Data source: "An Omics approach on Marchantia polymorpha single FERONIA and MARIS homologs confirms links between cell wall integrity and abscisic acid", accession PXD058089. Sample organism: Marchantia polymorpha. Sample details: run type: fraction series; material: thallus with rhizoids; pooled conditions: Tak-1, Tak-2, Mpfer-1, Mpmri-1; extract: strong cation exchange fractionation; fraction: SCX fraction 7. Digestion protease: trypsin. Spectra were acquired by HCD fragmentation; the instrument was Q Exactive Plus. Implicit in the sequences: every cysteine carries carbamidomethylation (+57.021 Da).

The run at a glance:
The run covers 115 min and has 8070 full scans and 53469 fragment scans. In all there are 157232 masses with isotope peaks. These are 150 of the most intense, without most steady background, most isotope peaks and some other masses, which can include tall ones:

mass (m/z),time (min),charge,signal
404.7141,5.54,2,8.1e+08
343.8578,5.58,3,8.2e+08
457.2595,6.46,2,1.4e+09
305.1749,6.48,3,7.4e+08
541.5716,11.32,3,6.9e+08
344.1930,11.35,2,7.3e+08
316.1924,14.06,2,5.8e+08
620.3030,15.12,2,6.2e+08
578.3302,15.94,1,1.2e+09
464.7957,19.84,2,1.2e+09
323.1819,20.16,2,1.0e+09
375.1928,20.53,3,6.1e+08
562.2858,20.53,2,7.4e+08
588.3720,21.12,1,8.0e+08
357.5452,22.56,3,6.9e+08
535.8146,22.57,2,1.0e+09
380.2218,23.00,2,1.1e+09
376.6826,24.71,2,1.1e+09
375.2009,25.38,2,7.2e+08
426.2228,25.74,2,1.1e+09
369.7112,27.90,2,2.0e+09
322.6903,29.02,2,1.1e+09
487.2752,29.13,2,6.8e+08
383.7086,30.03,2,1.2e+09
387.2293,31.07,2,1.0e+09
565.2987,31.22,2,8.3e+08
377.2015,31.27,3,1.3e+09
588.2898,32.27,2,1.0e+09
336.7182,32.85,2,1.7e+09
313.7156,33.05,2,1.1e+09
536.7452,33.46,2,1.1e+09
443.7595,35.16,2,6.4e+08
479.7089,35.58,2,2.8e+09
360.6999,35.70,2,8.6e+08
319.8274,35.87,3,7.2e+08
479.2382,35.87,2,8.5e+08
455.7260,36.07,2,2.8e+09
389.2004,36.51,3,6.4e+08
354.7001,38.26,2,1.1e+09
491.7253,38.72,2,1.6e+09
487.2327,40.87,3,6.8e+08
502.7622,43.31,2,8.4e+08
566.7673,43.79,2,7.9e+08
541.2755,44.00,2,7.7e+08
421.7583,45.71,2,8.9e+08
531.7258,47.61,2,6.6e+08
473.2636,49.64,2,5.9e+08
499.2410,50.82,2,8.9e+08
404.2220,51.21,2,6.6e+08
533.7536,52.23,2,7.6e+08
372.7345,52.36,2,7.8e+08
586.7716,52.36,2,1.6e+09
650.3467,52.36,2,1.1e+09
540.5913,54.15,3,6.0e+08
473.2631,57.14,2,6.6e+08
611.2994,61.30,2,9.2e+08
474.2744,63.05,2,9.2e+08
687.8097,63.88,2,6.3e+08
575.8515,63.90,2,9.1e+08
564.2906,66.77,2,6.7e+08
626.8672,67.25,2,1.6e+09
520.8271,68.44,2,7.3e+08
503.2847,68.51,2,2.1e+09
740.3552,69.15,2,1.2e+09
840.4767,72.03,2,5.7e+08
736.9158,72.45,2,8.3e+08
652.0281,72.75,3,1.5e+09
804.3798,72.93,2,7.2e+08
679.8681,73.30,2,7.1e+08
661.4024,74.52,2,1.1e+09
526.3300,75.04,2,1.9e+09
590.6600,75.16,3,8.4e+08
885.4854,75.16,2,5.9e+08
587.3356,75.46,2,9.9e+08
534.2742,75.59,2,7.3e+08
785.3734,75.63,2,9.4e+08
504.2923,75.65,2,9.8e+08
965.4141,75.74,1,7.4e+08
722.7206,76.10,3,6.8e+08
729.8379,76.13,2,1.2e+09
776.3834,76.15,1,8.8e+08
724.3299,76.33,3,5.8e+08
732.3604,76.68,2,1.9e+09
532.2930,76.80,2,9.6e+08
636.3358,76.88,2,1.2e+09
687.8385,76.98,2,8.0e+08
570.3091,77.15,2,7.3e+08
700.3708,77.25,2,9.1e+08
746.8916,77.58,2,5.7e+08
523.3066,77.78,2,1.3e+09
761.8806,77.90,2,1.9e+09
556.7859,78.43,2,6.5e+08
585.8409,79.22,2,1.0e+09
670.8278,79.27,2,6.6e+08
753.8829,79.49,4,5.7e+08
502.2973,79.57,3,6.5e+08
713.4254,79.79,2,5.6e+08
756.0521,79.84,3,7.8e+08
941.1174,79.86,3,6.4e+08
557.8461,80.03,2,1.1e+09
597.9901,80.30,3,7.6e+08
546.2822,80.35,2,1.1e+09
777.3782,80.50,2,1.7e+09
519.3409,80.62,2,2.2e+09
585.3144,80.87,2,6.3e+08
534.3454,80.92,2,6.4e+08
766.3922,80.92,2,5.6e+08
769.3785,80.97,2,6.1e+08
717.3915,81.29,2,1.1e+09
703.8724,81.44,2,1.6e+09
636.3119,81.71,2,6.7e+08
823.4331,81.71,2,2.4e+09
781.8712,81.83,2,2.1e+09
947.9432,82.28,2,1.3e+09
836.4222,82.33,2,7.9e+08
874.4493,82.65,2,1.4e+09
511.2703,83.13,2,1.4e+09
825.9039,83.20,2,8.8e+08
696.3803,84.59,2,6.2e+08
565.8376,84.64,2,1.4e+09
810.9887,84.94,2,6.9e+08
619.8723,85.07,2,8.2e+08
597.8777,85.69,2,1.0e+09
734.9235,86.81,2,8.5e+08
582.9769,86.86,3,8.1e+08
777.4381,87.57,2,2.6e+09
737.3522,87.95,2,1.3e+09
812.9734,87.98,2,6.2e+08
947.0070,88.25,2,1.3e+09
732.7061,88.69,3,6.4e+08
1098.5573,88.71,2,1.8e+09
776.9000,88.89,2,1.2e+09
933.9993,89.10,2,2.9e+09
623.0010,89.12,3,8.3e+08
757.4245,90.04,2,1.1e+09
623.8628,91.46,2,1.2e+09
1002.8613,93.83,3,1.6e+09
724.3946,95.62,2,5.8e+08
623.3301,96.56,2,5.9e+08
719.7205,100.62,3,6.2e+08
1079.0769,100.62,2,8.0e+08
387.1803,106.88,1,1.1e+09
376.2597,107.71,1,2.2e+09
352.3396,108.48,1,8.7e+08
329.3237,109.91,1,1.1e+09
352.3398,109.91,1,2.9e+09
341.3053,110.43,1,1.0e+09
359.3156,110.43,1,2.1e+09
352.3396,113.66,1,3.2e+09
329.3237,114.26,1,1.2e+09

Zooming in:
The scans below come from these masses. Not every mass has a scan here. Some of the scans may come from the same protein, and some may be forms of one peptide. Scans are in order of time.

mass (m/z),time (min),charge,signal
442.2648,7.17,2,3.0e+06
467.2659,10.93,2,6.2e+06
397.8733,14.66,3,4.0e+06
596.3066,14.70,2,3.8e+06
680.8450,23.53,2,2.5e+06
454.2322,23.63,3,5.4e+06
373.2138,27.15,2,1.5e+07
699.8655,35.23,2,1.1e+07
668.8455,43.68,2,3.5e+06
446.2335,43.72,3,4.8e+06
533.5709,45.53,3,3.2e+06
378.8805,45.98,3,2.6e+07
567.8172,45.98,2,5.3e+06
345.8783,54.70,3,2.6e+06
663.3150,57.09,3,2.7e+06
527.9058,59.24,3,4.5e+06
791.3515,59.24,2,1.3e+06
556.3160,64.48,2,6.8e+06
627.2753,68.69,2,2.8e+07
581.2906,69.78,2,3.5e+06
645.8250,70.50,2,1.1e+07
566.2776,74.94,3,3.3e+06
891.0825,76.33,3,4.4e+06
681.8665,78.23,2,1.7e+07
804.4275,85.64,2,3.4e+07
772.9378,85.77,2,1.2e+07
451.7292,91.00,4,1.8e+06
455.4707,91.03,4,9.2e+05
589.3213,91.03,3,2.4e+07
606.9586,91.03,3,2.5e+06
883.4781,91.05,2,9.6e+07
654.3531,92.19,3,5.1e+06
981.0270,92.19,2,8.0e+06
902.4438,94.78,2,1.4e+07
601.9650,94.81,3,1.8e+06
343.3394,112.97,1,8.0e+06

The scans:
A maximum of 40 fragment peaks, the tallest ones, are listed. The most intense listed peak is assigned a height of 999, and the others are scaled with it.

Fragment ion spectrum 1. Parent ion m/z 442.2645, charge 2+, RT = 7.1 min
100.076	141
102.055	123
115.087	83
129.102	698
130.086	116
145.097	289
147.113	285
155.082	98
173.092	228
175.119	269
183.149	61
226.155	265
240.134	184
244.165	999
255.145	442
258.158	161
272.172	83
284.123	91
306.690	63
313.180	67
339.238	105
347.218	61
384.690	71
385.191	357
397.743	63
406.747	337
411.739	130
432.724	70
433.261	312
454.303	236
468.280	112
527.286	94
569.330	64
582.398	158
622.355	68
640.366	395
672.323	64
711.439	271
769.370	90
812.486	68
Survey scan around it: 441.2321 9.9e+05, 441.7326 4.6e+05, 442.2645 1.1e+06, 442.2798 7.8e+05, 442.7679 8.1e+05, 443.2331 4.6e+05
Top candidate: ATEKPIPK
How sure: high
Protein: RRM domain-containing protein (AXG93_2334s1040, A0A176W5K4)
Peak labels: 147.113: y1, 244.165: y2, 454.303: y4, 582.398: y5, 711.439: y6, 812.486: y7, 406.747: y7²⁺, 173.092: b2, 527.286: b5, 640.366: b6, 129.102: y1-H2O, 130.086: y1-NH3, 226.155: y2-H2O, 339.238: y3-H2O, 347.218: y6-H2O²⁺, 397.743: y7-H2O²⁺, 155.082: b2-H2O, 284.123: b3-H2O, 622.355: b6-H2O, 145.097: a2, 433.261: precursor-H2O²⁺, 468.280: int EKPI, 102.055: imm. E

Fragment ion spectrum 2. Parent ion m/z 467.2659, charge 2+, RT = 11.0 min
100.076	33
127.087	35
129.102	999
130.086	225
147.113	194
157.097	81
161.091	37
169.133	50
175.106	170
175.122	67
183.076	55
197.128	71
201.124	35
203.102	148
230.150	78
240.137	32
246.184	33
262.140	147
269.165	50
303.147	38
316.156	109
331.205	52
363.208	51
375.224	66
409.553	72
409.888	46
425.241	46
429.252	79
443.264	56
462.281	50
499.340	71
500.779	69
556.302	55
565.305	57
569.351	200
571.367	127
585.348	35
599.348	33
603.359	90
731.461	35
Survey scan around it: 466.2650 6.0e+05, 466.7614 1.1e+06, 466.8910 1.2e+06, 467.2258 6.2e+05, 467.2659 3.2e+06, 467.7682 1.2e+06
Top candidate: not identified

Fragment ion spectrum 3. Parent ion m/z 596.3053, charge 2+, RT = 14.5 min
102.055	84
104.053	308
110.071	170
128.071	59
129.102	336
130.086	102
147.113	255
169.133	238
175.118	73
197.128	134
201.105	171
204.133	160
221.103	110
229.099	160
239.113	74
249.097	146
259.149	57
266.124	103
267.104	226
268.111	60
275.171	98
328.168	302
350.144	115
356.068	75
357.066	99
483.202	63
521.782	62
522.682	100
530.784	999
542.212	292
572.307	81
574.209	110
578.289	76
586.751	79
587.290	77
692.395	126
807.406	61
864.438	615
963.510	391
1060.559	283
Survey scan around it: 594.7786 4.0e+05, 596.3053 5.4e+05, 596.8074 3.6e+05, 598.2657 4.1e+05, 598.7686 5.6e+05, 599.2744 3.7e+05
Top candidate: MPVGDTTASGKK
How sure: high
Protein: Zeaxanthin epoxidase, chloroplastic (AXG93_2381s1240, A0A176VND1)
Peak labels: 147.113: y1, 692.395: y7, 864.438: y9, 963.510: y10, 1060.559: y11, 530.784: y11²⁺, 229.099: b2, 328.168: b3, 129.102: y1-H2O, 130.086: y1-NH3, 521.782: y11-H2O²⁺, 201.105: a2, 169.133: int PV-CO, 197.128: int PV, 104.053: imm. M

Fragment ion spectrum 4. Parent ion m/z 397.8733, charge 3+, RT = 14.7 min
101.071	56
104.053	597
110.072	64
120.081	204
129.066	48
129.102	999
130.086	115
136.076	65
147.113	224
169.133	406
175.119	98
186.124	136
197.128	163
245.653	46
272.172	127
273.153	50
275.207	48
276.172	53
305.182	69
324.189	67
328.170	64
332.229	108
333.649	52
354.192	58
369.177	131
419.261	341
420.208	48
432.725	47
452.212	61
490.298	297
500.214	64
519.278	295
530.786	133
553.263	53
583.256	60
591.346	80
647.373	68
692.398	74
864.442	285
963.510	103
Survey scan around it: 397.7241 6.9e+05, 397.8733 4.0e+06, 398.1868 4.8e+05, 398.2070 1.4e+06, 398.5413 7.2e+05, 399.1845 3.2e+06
Same neutral mass as scan 3, in a different charge state and at about the same time. Recurring here: scan 3's b3, y1, y7, y9, y10 and y11²⁺.
Top candidate: MPVGDTTASGKK
How sure: high
Protein: Zeaxanthin epoxidase, chloroplastic (AXG93_2381s1240, A0A176VND1)
Peak labels: 147.113: y1, 275.207: y2, 332.229: y3, 419.261: y4, 490.298: y5, 245.653: y5²⁺, 591.346: y6, 692.398: y7, 864.442: y9, 432.725: y9²⁺, 963.510: y10, 530.786: y11²⁺, 354.192: y11³⁺, 328.170: b3, 500.214: b5, 129.102: y1-H2O, 130.086: y1-NH3, 583.256: b6-H2O, 169.133: int PV-CO, 186.124: int GK, 197.128: int PV, 273.153: int SGK, 369.177: int PVGD, 104.053: imm. M

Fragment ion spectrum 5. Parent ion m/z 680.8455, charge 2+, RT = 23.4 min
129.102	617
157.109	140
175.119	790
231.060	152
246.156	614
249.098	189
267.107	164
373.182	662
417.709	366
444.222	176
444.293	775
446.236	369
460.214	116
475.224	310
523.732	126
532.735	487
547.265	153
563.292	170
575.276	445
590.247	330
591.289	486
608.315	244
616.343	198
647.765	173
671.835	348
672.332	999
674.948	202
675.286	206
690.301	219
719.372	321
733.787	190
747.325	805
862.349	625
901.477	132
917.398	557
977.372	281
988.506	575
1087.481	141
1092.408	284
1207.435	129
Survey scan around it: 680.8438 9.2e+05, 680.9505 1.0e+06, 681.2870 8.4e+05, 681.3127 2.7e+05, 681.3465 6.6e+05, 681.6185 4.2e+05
Top candidate: RTDSPTGSDVAVR
How sure: fairly high
Protein: RRM domain-containing protein (AXG93_2334s1040, A0A176W5K4)
Peak labels: 175.119: y1, 444.293: y4, 901.477: y9, 988.506: y10, 373.182: b3, 460.214: b4, 917.398: b9, 157.109: y1-H2O, 671.835: precursor-H2O²⁺, 672.332: precursor-NH3²⁺
Probably mixed in: GRETFKDDDDDGDEAEAR (3+), giving 246.156: y2, 444.222: b4, 446.236: y4, 575.276: y5, 591.289: b5, 690.301: y6, 747.325: y7, 862.349: y8, 1092.408: y10, 1207.435: y11

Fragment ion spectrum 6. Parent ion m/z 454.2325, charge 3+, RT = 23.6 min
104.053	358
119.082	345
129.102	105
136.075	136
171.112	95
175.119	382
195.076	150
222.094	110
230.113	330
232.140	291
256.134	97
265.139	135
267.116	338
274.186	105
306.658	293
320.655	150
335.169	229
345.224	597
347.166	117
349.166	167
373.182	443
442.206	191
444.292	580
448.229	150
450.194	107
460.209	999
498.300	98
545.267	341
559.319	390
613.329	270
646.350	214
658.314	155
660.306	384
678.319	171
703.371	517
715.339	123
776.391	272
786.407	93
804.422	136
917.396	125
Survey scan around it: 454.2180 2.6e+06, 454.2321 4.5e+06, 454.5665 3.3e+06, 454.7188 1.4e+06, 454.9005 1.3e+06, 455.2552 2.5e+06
The same neutral mass as scan 5, in a different charge state and at about the same time. Recurring here: that scan's b3, b4, b9, y1 and y4.
Top candidate: RTDSPTGSDVAVR
How sure: high
Protein: RRM domain-containing protein (AXG93_2334s1040, A0A176W5K4)
Peak labels: 175.119: y1, 274.186: y2, 345.224: y3, 444.292: y4, 559.319: y5, 646.350: y6, 703.371: y7, 804.422: y8, 373.182: b3, 460.209: b4, 658.314: b6, 715.339: b7, 917.396: b9, 786.407: y8-H2O, 442.206: b4-H2O, 320.655: b6-H2O²⁺, 349.166: b7-H2O²⁺, 450.194: b9-H2O²⁺, 448.229: precursor-H2O³⁺, 171.112: int VA

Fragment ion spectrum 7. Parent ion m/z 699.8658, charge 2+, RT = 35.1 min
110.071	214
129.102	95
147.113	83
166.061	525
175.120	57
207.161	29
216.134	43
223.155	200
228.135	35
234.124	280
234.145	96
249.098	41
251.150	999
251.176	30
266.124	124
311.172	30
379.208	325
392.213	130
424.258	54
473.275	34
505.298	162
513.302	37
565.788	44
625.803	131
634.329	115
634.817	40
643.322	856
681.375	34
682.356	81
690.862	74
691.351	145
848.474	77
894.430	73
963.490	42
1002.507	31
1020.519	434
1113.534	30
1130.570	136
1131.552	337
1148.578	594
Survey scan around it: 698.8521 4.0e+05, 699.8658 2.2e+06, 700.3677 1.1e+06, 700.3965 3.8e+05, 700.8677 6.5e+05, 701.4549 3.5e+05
Top candidate: IHQGDTIELGTSK
How sure: high
Protein: Zeaxanthin epoxidase, chloroplastic (AXG93_2381s1240, A0A176VND1)
Peak labels: 147.113: y1, 234.145: y2, 392.213: y4, 505.298: y5, 848.474: y8, 963.490: y9, 1020.519: y10, 1148.578: y11, 643.322: y12²⁺, 251.150: b2, 379.208: b3, 894.430: b8, 129.102: y1-H2O, 216.134: y2-H2O, 1002.507: y10-H2O, 1130.570: y11-H2O, 1131.552: y11-NH3, 565.788: y11-H2O²⁺, 223.155: a2, 690.862: precursor-H2O²⁺, 691.351: precursor-NH3²⁺, 266.124: int HQ, 110.071: imm. H

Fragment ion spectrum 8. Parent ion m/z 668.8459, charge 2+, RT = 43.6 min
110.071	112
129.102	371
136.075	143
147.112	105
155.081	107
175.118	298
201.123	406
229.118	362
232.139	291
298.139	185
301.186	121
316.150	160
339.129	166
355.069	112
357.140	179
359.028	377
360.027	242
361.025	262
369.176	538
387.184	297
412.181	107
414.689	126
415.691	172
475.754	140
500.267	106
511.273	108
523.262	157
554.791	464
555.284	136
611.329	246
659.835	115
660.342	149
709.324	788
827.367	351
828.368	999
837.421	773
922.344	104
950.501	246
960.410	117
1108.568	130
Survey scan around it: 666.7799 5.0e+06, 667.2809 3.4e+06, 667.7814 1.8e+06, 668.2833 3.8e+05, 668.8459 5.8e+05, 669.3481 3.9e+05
Top candidate: DLSAIKGEGQYR
How sure: high
Protein: Zeaxanthin epoxidase, chloroplastic (AXG93_2381s1240, A0A176VND1)
Peak labels: 175.118: y1, 523.262: y4, 709.324: y6, 837.421: y7, 950.501: y8, 475.754: y8²⁺, 511.273: y9²⁺, 1108.568: y10, 554.791: y10²⁺, 611.329: y11²⁺, 229.118: b2, 316.150: b3, 387.184: b4, 500.267: b5, 298.139: b3-H2O, 369.176: b4-H2O, 201.123: a2, 659.835: precursor-H2O²⁺, 136.075: imm. Y, 660.342: precursor-H2O²⁺ isotope

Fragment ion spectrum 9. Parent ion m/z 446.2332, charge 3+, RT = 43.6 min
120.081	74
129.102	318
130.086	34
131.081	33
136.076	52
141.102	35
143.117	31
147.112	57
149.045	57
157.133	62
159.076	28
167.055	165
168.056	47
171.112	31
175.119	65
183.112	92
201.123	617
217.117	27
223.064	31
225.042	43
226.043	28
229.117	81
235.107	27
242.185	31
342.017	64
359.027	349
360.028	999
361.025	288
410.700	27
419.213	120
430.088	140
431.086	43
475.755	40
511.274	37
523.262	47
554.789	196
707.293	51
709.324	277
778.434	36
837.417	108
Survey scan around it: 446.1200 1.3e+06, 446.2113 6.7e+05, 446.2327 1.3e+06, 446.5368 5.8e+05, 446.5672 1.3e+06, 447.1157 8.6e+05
Same neutral mass as scan 8, at another charge and at about the same time. The peaks in common include scan 8's b2, y1, y4, y6, y7, y8²⁺, y9²⁺ and y10²⁺.
Top candidate: DLSAIKGEGQYR
How sure: high
Protein: Zeaxanthin epoxidase, chloroplastic (AXG93_2381s1240, A0A176VND1)
Peak labels: 175.119: y1, 523.262: y4, 709.324: y6, 837.417: y7, 419.213: y7²⁺, 475.755: y8²⁺, 511.274: y9²⁺, 554.789: y10²⁺, 229.117: b2, 410.700: y7-NH3²⁺, 201.123: a2, 136.076: imm. Y

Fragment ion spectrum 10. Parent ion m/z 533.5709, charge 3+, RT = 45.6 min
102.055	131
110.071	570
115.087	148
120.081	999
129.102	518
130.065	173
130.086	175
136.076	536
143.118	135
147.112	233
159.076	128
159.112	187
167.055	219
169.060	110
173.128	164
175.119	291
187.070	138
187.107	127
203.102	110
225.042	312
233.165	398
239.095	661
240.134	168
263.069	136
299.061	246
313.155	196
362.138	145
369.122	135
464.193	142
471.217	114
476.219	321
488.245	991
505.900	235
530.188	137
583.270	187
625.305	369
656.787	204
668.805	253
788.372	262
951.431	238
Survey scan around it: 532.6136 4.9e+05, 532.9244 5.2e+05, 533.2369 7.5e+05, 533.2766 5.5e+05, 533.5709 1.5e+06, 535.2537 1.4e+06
Top candidate: EGVM[Oxidation]DVYYHPSER with an M+1 precursor
How sure: high
Protein: RRM domain-containing protein (AXG93_2334s1040, A0A176W5K4)
Peak labels: 175.119: y1, 488.245: y4, 625.305: y5, 313.155: y5²⁺, 788.372: y6, 951.431: y7, 476.219: y7²⁺, 583.270: y9²⁺, 656.787: y10²⁺, 187.070: b2, 471.217: y4-NH3, 169.060: b2-H2O, 530.188: b5-H2O, 102.055: a1, 159.076: a2, 263.069: int M[Oxidation]D, 362.138: int VM[Oxidation]D, 464.193: int YYH, 110.071: imm. H, 136.076: imm. Y

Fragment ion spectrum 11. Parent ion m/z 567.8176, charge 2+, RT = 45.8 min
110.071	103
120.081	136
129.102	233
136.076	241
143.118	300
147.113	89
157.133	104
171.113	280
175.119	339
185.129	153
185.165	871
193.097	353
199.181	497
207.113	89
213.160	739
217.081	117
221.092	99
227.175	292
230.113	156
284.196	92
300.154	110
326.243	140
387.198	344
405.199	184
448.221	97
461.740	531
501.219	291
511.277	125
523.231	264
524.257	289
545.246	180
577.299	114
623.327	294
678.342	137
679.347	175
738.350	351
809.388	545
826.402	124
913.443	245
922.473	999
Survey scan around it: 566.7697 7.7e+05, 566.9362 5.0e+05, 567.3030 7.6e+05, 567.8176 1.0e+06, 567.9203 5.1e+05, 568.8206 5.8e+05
Top candidate: IVLADVHPDR
How sure: high
Protein: Enoyl reductase (ER) domain-containing protein (AXG93_2528s2020, A0A176WPT1)
Peak labels: 175.119: y1, 387.198: y3, 524.257: y4, 623.327: y5, 738.350: y6, 809.388: y7, 405.199: y7²⁺, 922.473: y8, 461.740: y8²⁺, 511.277: y9²⁺, 213.160: b2, 326.243: b3, 185.165: a2, 157.133: int LA-CO, 185.129: int LA, 284.196: int VLA, 300.154: int LAD, 110.071: imm. H

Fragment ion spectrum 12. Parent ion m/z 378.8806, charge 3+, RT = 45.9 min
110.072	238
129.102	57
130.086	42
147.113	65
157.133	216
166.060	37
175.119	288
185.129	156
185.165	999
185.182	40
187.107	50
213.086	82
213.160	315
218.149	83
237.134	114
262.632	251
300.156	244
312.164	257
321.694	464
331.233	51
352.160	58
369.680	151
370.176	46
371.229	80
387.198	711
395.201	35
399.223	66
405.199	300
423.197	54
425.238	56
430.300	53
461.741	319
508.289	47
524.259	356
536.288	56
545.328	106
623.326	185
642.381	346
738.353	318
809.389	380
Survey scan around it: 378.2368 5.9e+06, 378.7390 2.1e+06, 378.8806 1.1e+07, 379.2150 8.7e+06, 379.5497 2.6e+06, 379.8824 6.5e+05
The same neutral mass as scan 11, in a different charge state and at about the same time. Recurring here: scan 11's y1, y3, y4, y5, y6, y7, y7²⁺ and y8²⁺.
Top candidate: IVLADVHPDR
How sure: high
Protein: Enoyl reductase (ER) domain-containing protein (AXG93_2528s2020, A0A176WPT1)
Peak labels: 175.119: y1, 387.198: y3, 524.259: y4, 262.632: y4²⁺, 623.326: y5, 312.164: y5²⁺, 738.353: y6, 369.680: y6²⁺, 809.389: y7, 405.199: y7²⁺, 461.741: y8²⁺, 213.160: b2, 370.176: y3-NH3, 185.165: a2, 157.133: int LA-CO, 185.129: int LA, 213.086: int PD, 237.134: int VH, 300.156: int LAD, 352.160: int DVH, 399.223: int VLAD, 423.197: int ADVH, 110.072: imm. H

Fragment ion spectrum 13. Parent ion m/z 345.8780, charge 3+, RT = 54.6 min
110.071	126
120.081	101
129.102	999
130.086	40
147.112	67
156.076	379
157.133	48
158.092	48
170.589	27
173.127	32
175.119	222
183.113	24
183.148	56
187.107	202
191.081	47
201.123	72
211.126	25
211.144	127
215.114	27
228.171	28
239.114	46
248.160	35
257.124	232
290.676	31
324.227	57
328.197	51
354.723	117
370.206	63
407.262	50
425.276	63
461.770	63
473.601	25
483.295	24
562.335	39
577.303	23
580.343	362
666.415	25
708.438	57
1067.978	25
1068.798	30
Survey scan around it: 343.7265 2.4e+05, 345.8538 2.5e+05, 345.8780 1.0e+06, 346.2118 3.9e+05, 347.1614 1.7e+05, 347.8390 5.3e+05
Top candidate: IDVKPLITH
How sure: high
Protein: Enoyl reductase (ER) domain-containing protein (AXG93_2528s2020, A0A176WPT1)
Peak labels: 156.076: y1, 257.124: y2, 370.206: y3, 483.295: y4, 580.343: y5, 290.676: y5²⁺, 708.438: y6, 354.723: y6²⁺, 461.770: y8²⁺, 666.415: b6, 239.114: y2-H2O, 562.335: y5-H2O, 201.123: a2, 324.227: int PLI, 425.276: int PLIT, 110.071: imm. H

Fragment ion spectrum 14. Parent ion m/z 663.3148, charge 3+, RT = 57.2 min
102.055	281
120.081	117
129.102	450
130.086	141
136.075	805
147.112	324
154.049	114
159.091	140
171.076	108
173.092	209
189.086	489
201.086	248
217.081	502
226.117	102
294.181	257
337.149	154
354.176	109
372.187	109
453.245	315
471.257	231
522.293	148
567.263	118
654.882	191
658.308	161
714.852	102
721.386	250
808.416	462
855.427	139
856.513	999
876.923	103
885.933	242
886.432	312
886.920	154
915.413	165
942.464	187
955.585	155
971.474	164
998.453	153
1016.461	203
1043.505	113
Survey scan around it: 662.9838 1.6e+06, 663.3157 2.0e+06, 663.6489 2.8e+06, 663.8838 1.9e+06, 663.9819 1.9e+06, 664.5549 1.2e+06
Top candidate: SELGREEGGTYSAQVEFK with an M+1 precursor
How sure: low
Protein: RRM domain-containing protein (AXG93_2334s1040, A0A176W5K4), if the peptide is right
Peak labels: 147.112: y1, 294.181: y2, 522.293: y4, 721.386: y6, 808.416: y7, 971.474: y8, 658.308: y12²⁺, 885.933: y16²⁺, 217.081: b2, 915.413: b9, 1016.461: b10, 129.102: y1-H2O, 130.086: y1-NH3, 876.923: y16-H2O²⁺, 998.453: b10-H2O, 189.086: a2, 102.055: imm. E, 120.081: imm. F, 136.075: imm. Y, 886.432: y16²⁺ isotope

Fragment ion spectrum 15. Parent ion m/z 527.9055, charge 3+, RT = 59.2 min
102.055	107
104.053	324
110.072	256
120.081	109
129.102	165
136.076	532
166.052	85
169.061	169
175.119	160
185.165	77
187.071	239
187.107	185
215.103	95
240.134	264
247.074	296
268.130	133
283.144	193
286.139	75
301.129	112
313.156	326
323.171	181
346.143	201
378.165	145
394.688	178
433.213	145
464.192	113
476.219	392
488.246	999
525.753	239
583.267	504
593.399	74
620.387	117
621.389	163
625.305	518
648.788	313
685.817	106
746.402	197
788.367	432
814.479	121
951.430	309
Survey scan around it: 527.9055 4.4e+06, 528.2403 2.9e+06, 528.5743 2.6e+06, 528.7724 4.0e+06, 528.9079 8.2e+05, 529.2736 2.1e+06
Top candidate: EGVMDVYYHPSER
How sure: high
Protein: RRM domain-containing protein (AXG93_2334s1040, A0A176W5K4)
Peak labels: 175.119: y1, 488.246: y4, 625.305: y5, 313.156: y5²⁺, 788.367: y6, 394.688: y6²⁺, 951.430: y7, 476.219: y7²⁺, 525.753: y8²⁺, 583.267: y9²⁺, 648.788: y10²⁺, 187.071: b2, 286.139: b3, 169.061: b2-H2O, 268.130: b3-H2O, 102.055: a1, 187.107: int DV-CO, 215.103: int DV, 247.074: int MD, 301.129: int YH, 346.143: int VMD, 378.165: int DVY, 464.192: int YYH, 104.053: imm. M, 110.072: imm. H, 136.076: imm. Y

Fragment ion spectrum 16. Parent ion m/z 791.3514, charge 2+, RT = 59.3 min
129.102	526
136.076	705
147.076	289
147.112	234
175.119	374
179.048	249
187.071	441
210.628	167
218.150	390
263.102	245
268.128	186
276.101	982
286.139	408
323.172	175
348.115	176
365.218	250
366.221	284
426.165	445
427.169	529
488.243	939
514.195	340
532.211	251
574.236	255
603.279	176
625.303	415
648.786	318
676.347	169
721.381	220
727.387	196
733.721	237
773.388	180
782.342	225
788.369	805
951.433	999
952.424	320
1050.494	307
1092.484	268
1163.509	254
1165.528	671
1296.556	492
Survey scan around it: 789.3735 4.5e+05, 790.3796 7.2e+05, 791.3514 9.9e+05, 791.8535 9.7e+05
Same neutral mass as scan 15, at another charge and at about the same time. The peaks in common include that scan's b2, b3, y1, y4, y5, y6, y7 and y10²⁺.
Top candidate: EGVMDVYYHPSER
How sure: high
Protein: RRM domain-containing protein (AXG93_2334s1040, A0A176W5K4)
Peak labels: 175.119: y1, 488.243: y4, 625.303: y5, 788.369: y6, 951.433: y7, 1050.494: y8, 1165.528: y9, 1296.556: y10, 648.786: y10²⁺, 187.071: b2, 286.139: b3, 532.211: b5, 268.128: b3-H2O, 514.195: b5-H2O, 782.342: precursor-H2O²⁺, 136.076: imm. Y

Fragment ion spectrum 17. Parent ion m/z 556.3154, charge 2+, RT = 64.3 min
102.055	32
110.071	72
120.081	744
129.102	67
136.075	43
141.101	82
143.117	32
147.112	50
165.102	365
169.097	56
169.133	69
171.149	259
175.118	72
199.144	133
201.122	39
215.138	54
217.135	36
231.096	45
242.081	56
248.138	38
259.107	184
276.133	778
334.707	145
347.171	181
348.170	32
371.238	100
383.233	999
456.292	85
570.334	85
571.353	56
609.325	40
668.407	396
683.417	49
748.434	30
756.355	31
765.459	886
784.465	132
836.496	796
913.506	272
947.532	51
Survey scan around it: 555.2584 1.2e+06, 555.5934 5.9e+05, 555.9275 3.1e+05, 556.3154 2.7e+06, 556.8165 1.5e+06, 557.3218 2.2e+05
Top candidate: FQAPPSIPVR
How sure: high
Protein: Zeaxanthin epoxidase, chloroplastic (AXG93_2381s1240, A0A176VND1)
Peak labels: 175.118: y1, 371.238: y3, 571.353: y5, 668.407: y6, 334.707: y6²⁺, 765.459: y7, 383.233: y7²⁺, 836.496: y8, 276.133: b2, 347.171: b3, 748.434: y7-NH3, 947.532: y9-NH3, 259.107: b2-NH3, 248.138: a2, 141.101: int AP-CO, 169.097: int AP, 201.122: int SI, 120.081: imm. F

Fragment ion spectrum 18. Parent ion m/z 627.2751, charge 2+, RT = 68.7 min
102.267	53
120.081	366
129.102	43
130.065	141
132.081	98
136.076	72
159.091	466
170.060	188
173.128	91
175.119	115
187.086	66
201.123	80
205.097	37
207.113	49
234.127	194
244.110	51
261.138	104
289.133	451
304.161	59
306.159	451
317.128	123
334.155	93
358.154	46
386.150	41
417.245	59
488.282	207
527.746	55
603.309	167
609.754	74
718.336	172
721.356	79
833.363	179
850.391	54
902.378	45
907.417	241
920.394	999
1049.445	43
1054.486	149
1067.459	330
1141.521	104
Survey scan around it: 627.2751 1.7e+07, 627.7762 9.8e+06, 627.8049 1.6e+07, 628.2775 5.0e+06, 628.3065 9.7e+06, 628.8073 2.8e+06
Top candidate: WFSDDDALER
How sure: high
Protein: Zeaxanthin epoxidase, chloroplastic (AXG93_2381s1240, A0A176VND1)
Peak labels: 175.119: y1, 304.161: y2, 417.245: y3, 488.282: y4, 603.309: y5, 718.336: y6, 833.363: y7, 920.394: y8, 1067.459: y9, 334.155: b2, 902.378: y8-H2O, 1049.445: y9-H2O, 306.159: a2, 120.081: imm. F, 159.091: imm. W
Probably mixed in: LSFGESQMLDK (2+), giving 201.123: b2, 721.356: y6, 850.391: y7, 907.417: y8, 1054.486: y9, 1141.521: y10

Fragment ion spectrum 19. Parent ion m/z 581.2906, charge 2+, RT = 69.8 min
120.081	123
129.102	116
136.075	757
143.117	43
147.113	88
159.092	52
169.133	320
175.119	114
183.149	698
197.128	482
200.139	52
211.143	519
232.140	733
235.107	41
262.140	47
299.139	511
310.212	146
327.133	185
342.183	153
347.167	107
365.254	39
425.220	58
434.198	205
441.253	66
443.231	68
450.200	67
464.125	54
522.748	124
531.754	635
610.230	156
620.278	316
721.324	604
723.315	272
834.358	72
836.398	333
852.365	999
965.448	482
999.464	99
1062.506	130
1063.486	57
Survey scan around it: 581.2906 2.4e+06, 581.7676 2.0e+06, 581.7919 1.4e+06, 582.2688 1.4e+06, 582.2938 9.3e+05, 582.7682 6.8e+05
Top candidate: VPIMTWSN[Deamidated]GR
How sure: high
Protein: Zeaxanthin epoxidase, chloroplastic (AXG93_2381s1240, A0A176VND1)
Peak labels: 175.119: y1, 232.140: y2, 347.167: y3, 434.198: y4, 620.278: y5, 721.324: y6, 852.365: y7, 965.448: y8, 1062.506: y9, 531.754: y9²⁺, 197.128: b2, 310.212: b3, 441.253: b4, 834.358: y7-H2O, 522.748: y9-H2O²⁺, 169.133: a2, 183.149: int PI-CO, 211.143: int PI, 342.183: int PIM, 443.231: int PIMT, 159.092: imm. W

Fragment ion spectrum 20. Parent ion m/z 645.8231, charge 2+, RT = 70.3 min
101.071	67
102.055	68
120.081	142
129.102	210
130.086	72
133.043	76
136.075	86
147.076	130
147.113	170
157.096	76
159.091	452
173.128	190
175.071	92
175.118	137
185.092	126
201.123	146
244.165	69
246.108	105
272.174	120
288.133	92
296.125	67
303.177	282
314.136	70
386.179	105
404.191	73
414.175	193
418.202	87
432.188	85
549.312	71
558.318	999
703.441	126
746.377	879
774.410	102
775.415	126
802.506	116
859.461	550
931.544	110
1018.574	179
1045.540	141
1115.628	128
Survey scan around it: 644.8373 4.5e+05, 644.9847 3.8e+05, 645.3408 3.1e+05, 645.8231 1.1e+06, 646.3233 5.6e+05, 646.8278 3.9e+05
Top candidate: SGTWITNIDGAR
How sure: high
Protein: Zeaxanthin epoxidase, chloroplastic (AXG93_2381s1240, A0A176VND1)
Peak labels: 175.118: y1, 303.177: y3, 418.202: y4, 746.377: y7, 859.461: y8, 1045.540: y9, 246.108: b3, 432.188: b4, 414.175: b4-H2O, 404.191: a4, 288.133: int TW, 159.091: imm. W

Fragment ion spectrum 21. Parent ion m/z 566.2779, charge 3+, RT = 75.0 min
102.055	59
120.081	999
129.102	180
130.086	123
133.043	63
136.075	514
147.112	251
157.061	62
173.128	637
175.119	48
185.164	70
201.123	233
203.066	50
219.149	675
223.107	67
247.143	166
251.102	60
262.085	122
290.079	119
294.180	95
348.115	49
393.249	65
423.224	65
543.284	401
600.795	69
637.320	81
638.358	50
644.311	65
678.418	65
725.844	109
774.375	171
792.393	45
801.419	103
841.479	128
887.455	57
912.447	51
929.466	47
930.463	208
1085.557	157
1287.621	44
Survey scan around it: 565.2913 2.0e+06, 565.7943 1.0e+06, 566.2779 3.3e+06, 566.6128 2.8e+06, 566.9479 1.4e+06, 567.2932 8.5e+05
Top candidate: FVYSDPTIHEDVFK
How sure: high
Protein: Histone deacetylase interacting domain-containing protein (Mp_3g02880, A0AAF6AWV3)
Peak labels: 147.112: y1, 294.180: y2, 393.249: y3, 637.320: y5, 774.375: y6, 887.455: y7, 1085.557: y9, 543.284: y9²⁺, 600.795: y10²⁺, 1287.621: y11, 644.311: y11²⁺, 725.844: y12²⁺, 247.143: b2, 129.102: y1-H2O, 130.086: y1-NH3, 219.149: a2, 203.066: int SD, 223.107: int YS-CO, 251.102: int YS, 102.055: imm. E, 120.081: imm. F, 136.075: imm. Y

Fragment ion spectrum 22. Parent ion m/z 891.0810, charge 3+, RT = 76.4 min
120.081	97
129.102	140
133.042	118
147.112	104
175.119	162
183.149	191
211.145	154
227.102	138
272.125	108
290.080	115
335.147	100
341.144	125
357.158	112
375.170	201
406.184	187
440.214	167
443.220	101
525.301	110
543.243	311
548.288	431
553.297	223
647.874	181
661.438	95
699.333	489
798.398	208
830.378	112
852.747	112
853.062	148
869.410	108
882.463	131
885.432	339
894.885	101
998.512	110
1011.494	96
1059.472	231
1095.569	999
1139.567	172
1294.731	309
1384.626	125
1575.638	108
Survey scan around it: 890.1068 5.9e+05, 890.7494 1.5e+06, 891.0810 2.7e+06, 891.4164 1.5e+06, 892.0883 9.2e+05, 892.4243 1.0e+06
Top candidate: LPENVSLEEGAM[Oxidation]CEPLSVGVHACR with an M+1 precursor
How sure: high
Protein: Enoyl reductase (ER) domain-containing protein (AXG93_2528s2020, A0A176WPT1)
Peak labels: 175.119: y1, 335.147: y2, 406.184: y3, 543.243: y4, 272.125: y4²⁺, 699.333: y6, 798.398: y7, 885.432: y8, 443.220: y8²⁺, 998.512: y9, 1095.569: y10, 548.288: y10²⁺, 1384.626: y12, 830.378: y15²⁺, 894.885: y16²⁺, 1059.472: y19²⁺, 211.145: b2, 553.297: b5, 882.463: b8, 1011.494: b9, 1139.567: b11, 183.149: a2, 525.301: a5, 869.410: precursor-CH4SO³⁺, 227.102: int PE, 290.080: int CE, 341.144: int PEN, 440.214: int PENV, 133.042: imm. C(cam)

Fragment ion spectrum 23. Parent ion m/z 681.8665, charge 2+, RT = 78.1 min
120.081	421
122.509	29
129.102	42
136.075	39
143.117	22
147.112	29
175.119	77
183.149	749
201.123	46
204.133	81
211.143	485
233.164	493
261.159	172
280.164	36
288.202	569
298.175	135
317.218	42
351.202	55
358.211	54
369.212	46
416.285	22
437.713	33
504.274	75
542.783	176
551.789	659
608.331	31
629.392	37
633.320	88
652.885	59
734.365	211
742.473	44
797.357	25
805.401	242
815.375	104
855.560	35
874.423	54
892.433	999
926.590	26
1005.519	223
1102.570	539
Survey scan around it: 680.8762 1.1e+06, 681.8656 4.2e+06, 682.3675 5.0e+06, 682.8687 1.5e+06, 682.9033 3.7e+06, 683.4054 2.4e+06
Top candidate: FLPLSATETDLR
How sure: high
Protein: RRM domain-containing protein (AXG93_2334s1040, A0A176W5K4)
Peak labels: 175.119: y1, 288.202: y2, 504.274: y4, 633.320: y5, 734.365: y6, 805.401: y7, 892.433: y8, 1005.519: y9, 1102.570: y10, 551.789: y10²⁺, 608.331: y11²⁺, 261.159: b2, 358.211: b3, 874.423: y8-H2O, 437.713: y8-H2O²⁺, 542.783: y10-H2O²⁺, 233.164: a2, 183.149: int LP-CO, 201.123: int LS, 211.143: int LP, 280.164: int PLS-H2O, 298.175: int PLS, 369.212: int PLSA, 120.081: imm. F

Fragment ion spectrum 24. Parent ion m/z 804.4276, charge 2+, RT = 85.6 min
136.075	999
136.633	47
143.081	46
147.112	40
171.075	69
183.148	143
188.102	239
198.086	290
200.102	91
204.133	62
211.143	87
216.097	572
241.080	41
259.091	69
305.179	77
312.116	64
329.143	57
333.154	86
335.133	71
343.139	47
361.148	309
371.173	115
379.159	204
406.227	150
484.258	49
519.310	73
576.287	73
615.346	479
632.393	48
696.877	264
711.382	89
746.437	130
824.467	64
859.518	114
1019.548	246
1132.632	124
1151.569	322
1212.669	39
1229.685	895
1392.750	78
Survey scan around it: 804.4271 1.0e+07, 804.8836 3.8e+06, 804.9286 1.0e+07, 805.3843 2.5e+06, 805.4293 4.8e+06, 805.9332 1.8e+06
Top candidate: NTYPLCINLLTTGK
How sure: high
Protein: Enoyl reductase (ER) domain-containing protein (AXG93_2528s2020, A0A176WPT1)
Peak labels: 147.112: y1, 204.133: y2, 305.179: y3, 406.227: y4, 519.310: y5, 632.393: y6, 746.437: y7, 859.518: y8, 1019.548: y9, 1132.632: y10, 1229.685: y11, 615.346: y11²⁺, 1392.750: y12, 696.877: y12²⁺, 216.097: b2, 379.159: b3, 198.086: b2-H2O, 361.148: b3-H2O, 188.102: a2, 183.148: int PL-CO, 211.143: int PL, 371.173: int PLC, 484.258: int PLCI, 711.382: int PLCINL, 136.075: imm. Y

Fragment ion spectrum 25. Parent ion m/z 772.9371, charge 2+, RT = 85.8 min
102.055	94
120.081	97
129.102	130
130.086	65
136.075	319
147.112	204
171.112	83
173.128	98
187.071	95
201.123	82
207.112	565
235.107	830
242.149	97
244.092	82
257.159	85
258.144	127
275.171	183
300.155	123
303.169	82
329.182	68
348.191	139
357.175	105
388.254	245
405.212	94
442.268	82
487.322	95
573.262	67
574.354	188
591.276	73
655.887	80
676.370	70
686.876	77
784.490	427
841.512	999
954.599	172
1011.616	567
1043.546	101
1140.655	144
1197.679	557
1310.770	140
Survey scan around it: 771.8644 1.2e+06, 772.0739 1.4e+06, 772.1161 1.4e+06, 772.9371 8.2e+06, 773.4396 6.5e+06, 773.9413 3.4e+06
Top candidate: AYLGEGLGPLSVIQK
How sure: high
Protein: Zeaxanthin epoxidase, chloroplastic (AXG93_2381s1240, A0A176VND1)
Peak labels: 147.112: y1, 275.171: y2, 388.254: y3, 487.322: y4, 574.354: y5, 784.490: y7, 841.512: y8, 954.599: y9, 1011.616: y10, 1140.655: y11, 1197.679: y12, 1310.770: y13, 655.887: y13²⁺, 235.107: b2, 348.191: b3, 405.212: b4, 591.276: b6, 129.102: y1-H2O, 130.086: y1-NH3, 257.159: y2-H2O, 258.144: y2-NH3, 573.262: b6-H2O, 207.112: a2, 171.112: int LG, 173.128: int LS-CO, 187.071: int GE, 201.123: int LS, 242.149: int IQ, 244.092: int GEG, 300.155: int LGE, 357.175: int LGEG, 102.055: imm. E, 136.075: imm. Y

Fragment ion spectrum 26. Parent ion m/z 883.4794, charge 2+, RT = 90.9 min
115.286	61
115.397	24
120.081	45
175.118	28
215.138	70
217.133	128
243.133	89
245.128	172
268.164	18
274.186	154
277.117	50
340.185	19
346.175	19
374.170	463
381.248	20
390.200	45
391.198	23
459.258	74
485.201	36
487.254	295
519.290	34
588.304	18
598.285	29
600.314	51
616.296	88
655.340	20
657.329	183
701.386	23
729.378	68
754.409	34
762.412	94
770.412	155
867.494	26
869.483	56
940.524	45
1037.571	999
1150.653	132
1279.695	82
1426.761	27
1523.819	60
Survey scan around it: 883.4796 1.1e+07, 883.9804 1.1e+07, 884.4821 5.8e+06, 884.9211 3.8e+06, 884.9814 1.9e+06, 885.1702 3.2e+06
Top candidate: IEPFELPAVLGPNDVR
How sure: high
Protein: Enoyl reductase (ER) domain-containing protein (AXG93_2528s2020, A0A176WPT1)
Peak labels: 175.118: y1, 274.186: y2, 600.314: y5, 657.329: y6, 770.412: y7, 869.483: y8, 940.524: y9, 1037.571: y10, 519.290: y10²⁺, 1150.653: y11, 1279.695: y12, 1426.761: y13, 1523.819: y14, 762.412: y14²⁺, 243.133: b2, 340.185: b3, 487.254: b4, 616.296: b5, 729.378: b6, 598.285: b5-H2O, 215.138: a2, 459.258: a4, 588.304: a5, 701.386: a6, 217.133: int PF-CO, 245.128: int PF, 268.164: int PAV, 277.117: int FE, 374.170: int EPF, 381.248: int LPAV, 390.200: int FEL, 655.340: int PFELPA, 120.081: imm. F

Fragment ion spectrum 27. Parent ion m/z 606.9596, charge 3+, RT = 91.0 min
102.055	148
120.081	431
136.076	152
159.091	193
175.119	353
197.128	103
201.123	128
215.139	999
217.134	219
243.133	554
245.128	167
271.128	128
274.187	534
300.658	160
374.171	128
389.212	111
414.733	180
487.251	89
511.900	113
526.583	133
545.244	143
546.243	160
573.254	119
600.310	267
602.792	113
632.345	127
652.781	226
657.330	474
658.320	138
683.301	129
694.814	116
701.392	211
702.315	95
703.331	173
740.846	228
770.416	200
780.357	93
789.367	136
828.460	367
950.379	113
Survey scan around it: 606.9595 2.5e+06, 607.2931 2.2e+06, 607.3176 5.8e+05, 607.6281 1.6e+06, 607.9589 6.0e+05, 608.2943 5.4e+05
Against scan 26, this peptide measures about 52.91 Da heavier. Shared peaks include scan 26's b2, b4, y1, y2, y5, y6 and y7.
Top candidate: IEPFELPAVLGPNDVR with an iron(III) ion in place of three protons (+52.911 Da); the site is not settled
How sure: fairly high
Protein: Enoyl reductase (ER) domain-containing protein (AXG93_2528s2020, A0A176WPT1)
Peak labels: 175.119: y1, 274.187: y2, 389.212: y3, 600.310: y5, 300.658: y5²⁺, 657.330: y6, 770.416: y7, 243.133: b2, 487.251: b4, 950.379: b8, 780.357: y14-NH3²⁺, 215.139: a2, 217.134: int PF-CO, 245.128: int PF, 374.171: int EPF, 102.055: imm. E, 120.081: imm. F

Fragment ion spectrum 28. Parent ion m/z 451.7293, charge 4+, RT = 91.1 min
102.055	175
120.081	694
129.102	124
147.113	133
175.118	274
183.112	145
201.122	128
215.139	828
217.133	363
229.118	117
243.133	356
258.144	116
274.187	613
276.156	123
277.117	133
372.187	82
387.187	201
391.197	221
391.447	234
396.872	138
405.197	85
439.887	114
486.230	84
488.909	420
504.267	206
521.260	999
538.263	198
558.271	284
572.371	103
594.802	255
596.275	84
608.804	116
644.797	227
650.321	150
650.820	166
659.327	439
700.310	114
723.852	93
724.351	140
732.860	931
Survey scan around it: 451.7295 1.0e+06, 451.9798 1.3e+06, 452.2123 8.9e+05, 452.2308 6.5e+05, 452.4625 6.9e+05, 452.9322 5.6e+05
Top candidate: IEPFELPAVLGPNDVR and a calcium ion in place of two protons (+37.947 Da), position not fixed by the fragments
How sure: low
Protein: Enoyl reductase (ER) domain-containing protein (AXG93_2528s2020, A0A176WPT1), if the peptide is right
Peak labels: 175.118: y1, 274.187: y2, 538.263: y10²⁺, 594.802: y11²⁺, 659.327: y12²⁺, 732.860: y13²⁺, 391.197: y14⁴⁺, 243.133: b2, 650.321: y12-H2O²⁺, 723.852: y13-H2O²⁺, 724.351: y13-NH3²⁺, 215.139: a2, 277.117: int FE, 102.055: imm. E, 120.081: imm. F, 391.447: y14⁴⁺ isotope, 650.820: y12-H2O²⁺ isotope

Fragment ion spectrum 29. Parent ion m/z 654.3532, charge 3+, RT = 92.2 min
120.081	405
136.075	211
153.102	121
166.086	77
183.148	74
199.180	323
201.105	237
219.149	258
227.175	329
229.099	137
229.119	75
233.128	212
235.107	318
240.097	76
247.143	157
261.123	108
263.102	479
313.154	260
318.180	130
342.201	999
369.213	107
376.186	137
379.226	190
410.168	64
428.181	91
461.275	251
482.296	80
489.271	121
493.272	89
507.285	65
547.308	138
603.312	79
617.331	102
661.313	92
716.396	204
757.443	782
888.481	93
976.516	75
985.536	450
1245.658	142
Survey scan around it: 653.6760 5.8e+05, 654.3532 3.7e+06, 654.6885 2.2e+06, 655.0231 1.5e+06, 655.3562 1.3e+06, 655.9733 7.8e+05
Top candidate: FVAVEGLPYPMPISAIEK
How sure: fairly high
Protein: RRM domain-containing protein (AXG93_2334s1040, A0A176W5K4)
Peak labels: 547.308: y5, 757.443: y7, 379.226: y7²⁺, 888.481: y8, 985.536: y9, 493.272: y9²⁺, 1245.658: y11, 247.143: b2, 318.180: b3, 603.312: b6, 716.396: b7, 976.516: b9, 219.149: a2, 201.105: int PM-CO, 229.099: int PM, 229.119: int VE, 233.128: int PY-CO, 261.123: int PY, 369.213: int PISA, 482.296: int PISAI, 120.081: imm. F, 136.075: imm. Y

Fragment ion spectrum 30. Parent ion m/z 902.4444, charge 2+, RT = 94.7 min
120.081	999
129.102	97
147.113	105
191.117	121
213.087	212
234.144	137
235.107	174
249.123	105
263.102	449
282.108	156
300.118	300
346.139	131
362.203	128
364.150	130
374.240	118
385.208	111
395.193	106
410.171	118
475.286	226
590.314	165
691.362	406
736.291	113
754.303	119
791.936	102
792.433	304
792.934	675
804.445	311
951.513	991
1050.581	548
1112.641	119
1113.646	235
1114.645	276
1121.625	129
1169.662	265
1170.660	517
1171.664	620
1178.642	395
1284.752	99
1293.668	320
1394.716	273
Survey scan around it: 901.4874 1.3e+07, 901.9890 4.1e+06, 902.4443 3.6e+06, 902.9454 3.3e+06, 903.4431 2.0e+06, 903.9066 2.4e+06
Top candidate: FDFTDGAVFITDLQSK
How sure: high
Protein: Zeaxanthin epoxidase, chloroplastic (AXG93_2381s1240, A0A176VND1)
Peak labels: 147.113: y1, 234.144: y2, 362.203: y3, 475.286: y4, 590.314: y5, 691.362: y6, 804.445: y7, 951.513: y8, 1050.581: y9, 1121.625: y10, 1178.642: y11, 1293.668: y12, 1394.716: y13, 263.102: b2, 410.171: b3, 754.303: b7, 129.102: y1-H2O, 736.291: b7-H2O, 235.107: a2, 249.123: int FT, 346.139: int DFT-H2O, 364.150: int DFT, 120.081: imm. F

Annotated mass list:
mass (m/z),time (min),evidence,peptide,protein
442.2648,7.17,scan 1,ATEKPIPK,RRM domain-containing protein (A0A176W5K4)
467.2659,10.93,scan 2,no label,-
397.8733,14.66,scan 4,MPVGDTTASGKK,"Zeaxanthin epoxidase, chloroplastic (A0A176VND1)"
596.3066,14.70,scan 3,MPVGDTTASGKK,"Zeaxanthin epoxidase, chloroplastic (A0A176VND1)"
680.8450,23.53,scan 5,RTDSPTGSDVAVR,RRM domain-containing protein (A0A176W5K4)
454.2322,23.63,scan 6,RTDSPTGSDVAVR,RRM domain-containing protein (A0A176W5K4)
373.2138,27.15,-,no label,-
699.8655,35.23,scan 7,IHQGDTIELGTSK,"Zeaxanthin epoxidase, chloroplastic (A0A176VND1)"
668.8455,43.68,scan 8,DLSAIKGEGQYR,"Zeaxanthin epoxidase, chloroplastic (A0A176VND1)"
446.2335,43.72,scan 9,DLSAIKGEGQYR,"Zeaxanthin epoxidase, chloroplastic (A0A176VND1)"
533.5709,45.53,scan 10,EGVM[Oxidation]DVYYHPSER with an M+1 precursor,RRM domain-containing protein (A0A176W5K4)
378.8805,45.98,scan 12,IVLADVHPDR,Enoyl reductase (ER) domain-containing protein (A0A176WPT1)
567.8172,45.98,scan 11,IVLADVHPDR,Enoyl reductase (ER) domain-containing protein (A0A176WPT1)
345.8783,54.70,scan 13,IDVKPLITH,Enoyl reductase (ER) domain-containing protein (A0A176WPT1)
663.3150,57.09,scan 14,SELGREEGGTYSAQVEFK with an M+1 precursor (only a guess),"RRM domain-containing protein (A0A176W5K4), if the peptide is right"
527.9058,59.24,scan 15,EGVMDVYYHPSER,RRM domain-containing protein (A0A176W5K4)
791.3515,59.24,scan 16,EGVMDVYYHPSER,RRM domain-containing protein (A0A176W5K4)
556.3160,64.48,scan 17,FQAPPSIPVR,"Zeaxanthin epoxidase, chloroplastic (A0A176VND1)"
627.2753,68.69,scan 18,WFSDDDALER,"Zeaxanthin epoxidase, chloroplastic (A0A176VND1)"
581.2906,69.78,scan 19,VPIMTWSN[Deamidated]GR,"Zeaxanthin epoxidase, chloroplastic (A0A176VND1)"
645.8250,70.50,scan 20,SGTWITNIDGAR,"Zeaxanthin epoxidase, chloroplastic (A0A176VND1)"
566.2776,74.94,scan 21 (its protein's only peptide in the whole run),FVYSDPTIHEDVFK,Histone deacetylase interacting domain-containing protein (A0AAF6AWV3) (rests on one peptide)
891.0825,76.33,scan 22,LPENVSLEEGAM[Oxidation]CEPLSVGVHACR with an M+1 precursor,Enoyl reductase (ER) domain-containing protein (A0A176WPT1)
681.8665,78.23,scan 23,FLPLSATETDLR,RRM domain-containing protein (A0A176W5K4)
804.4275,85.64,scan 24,NTYPLCINLLTTGK,Enoyl reductase (ER) domain-containing protein (A0A176WPT1)
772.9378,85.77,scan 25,AYLGEGLGPLSVIQK,"Zeaxanthin epoxidase, chloroplastic (A0A176VND1)"
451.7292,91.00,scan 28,IEPFELPAVLGPNDVR with a calcium ion in place of two protons (+37.947 Da); the site is not settled (only a guess),"Enoyl reductase (ER) domain-containing protein (A0A176WPT1), if the peptide is right"
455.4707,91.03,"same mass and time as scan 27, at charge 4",IEPFELPAVLGPNDVR with an iron(III) ion in place of three protons (+52.911 Da); the site is not settled,Enoyl reductase (ER) domain-containing protein (A0A176WPT1)
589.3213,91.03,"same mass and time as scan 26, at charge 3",IEPFELPAVLGPNDVR,Enoyl reductase (ER) domain-containing protein (A0A176WPT1)
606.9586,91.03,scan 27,"IEPFELPAVLGPNDVR, carrying an iron(III) ion in place of three protons (+52.911 Da) at an undetermined site",Enoyl reductase (ER) domain-containing protein (A0A176WPT1)
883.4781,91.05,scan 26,IEPFELPAVLGPNDVR,Enoyl reductase (ER) domain-containing protein (A0A176WPT1)
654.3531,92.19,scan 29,FVAVEGLPYPMPISAIEK,RRM domain-containing protein (A0A176W5K4)
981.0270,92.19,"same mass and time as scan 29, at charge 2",FVAVEGLPYPMPISAIEK,RRM domain-containing protein (A0A176W5K4)
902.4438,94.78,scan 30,FDFTDGAVFITDLQSK,"Zeaxanthin epoxidase, chloroplastic (A0A176VND1)"
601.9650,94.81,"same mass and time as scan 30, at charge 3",FDFTDGAVFITDLQSK,"Zeaxanthin epoxidase, chloroplastic (A0A176VND1)"
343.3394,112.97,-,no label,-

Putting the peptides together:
- Scans 1, 5, 6, 10, 15, 16, 23 and 29: 5 peptides of RRM domain-containing protein (AXG93_2334s1040, A0A176W5K4). These scans cover residues 329-340, 442-454, 465-482, 576-588 and 675-682 of its 686 residues. Scan 14 may belong here too.
- Scans 3, 4, 7, 8, 9, 17, 18, 19, 20, 25 and 30: 9 peptides of Zeaxanthin epoxidase, chloroplastic (AXG93_2381s1240, A0A176VND1). These scans cover residues 151-162, 397-406, 486-500, 554-563, 578-589 and 631-681 of its 707 residues.
- Scans 11, 12, 13, 22, 24, 26 and 27: 5 peptides of Enoyl reductase (ER) domain-containing protein (AXG93_2528s2020, A0A176WPT1). These scans cover residues 34-49, 156-179, 213-222 and 317-339 of its 368 residues. Scan 28 may belong here too.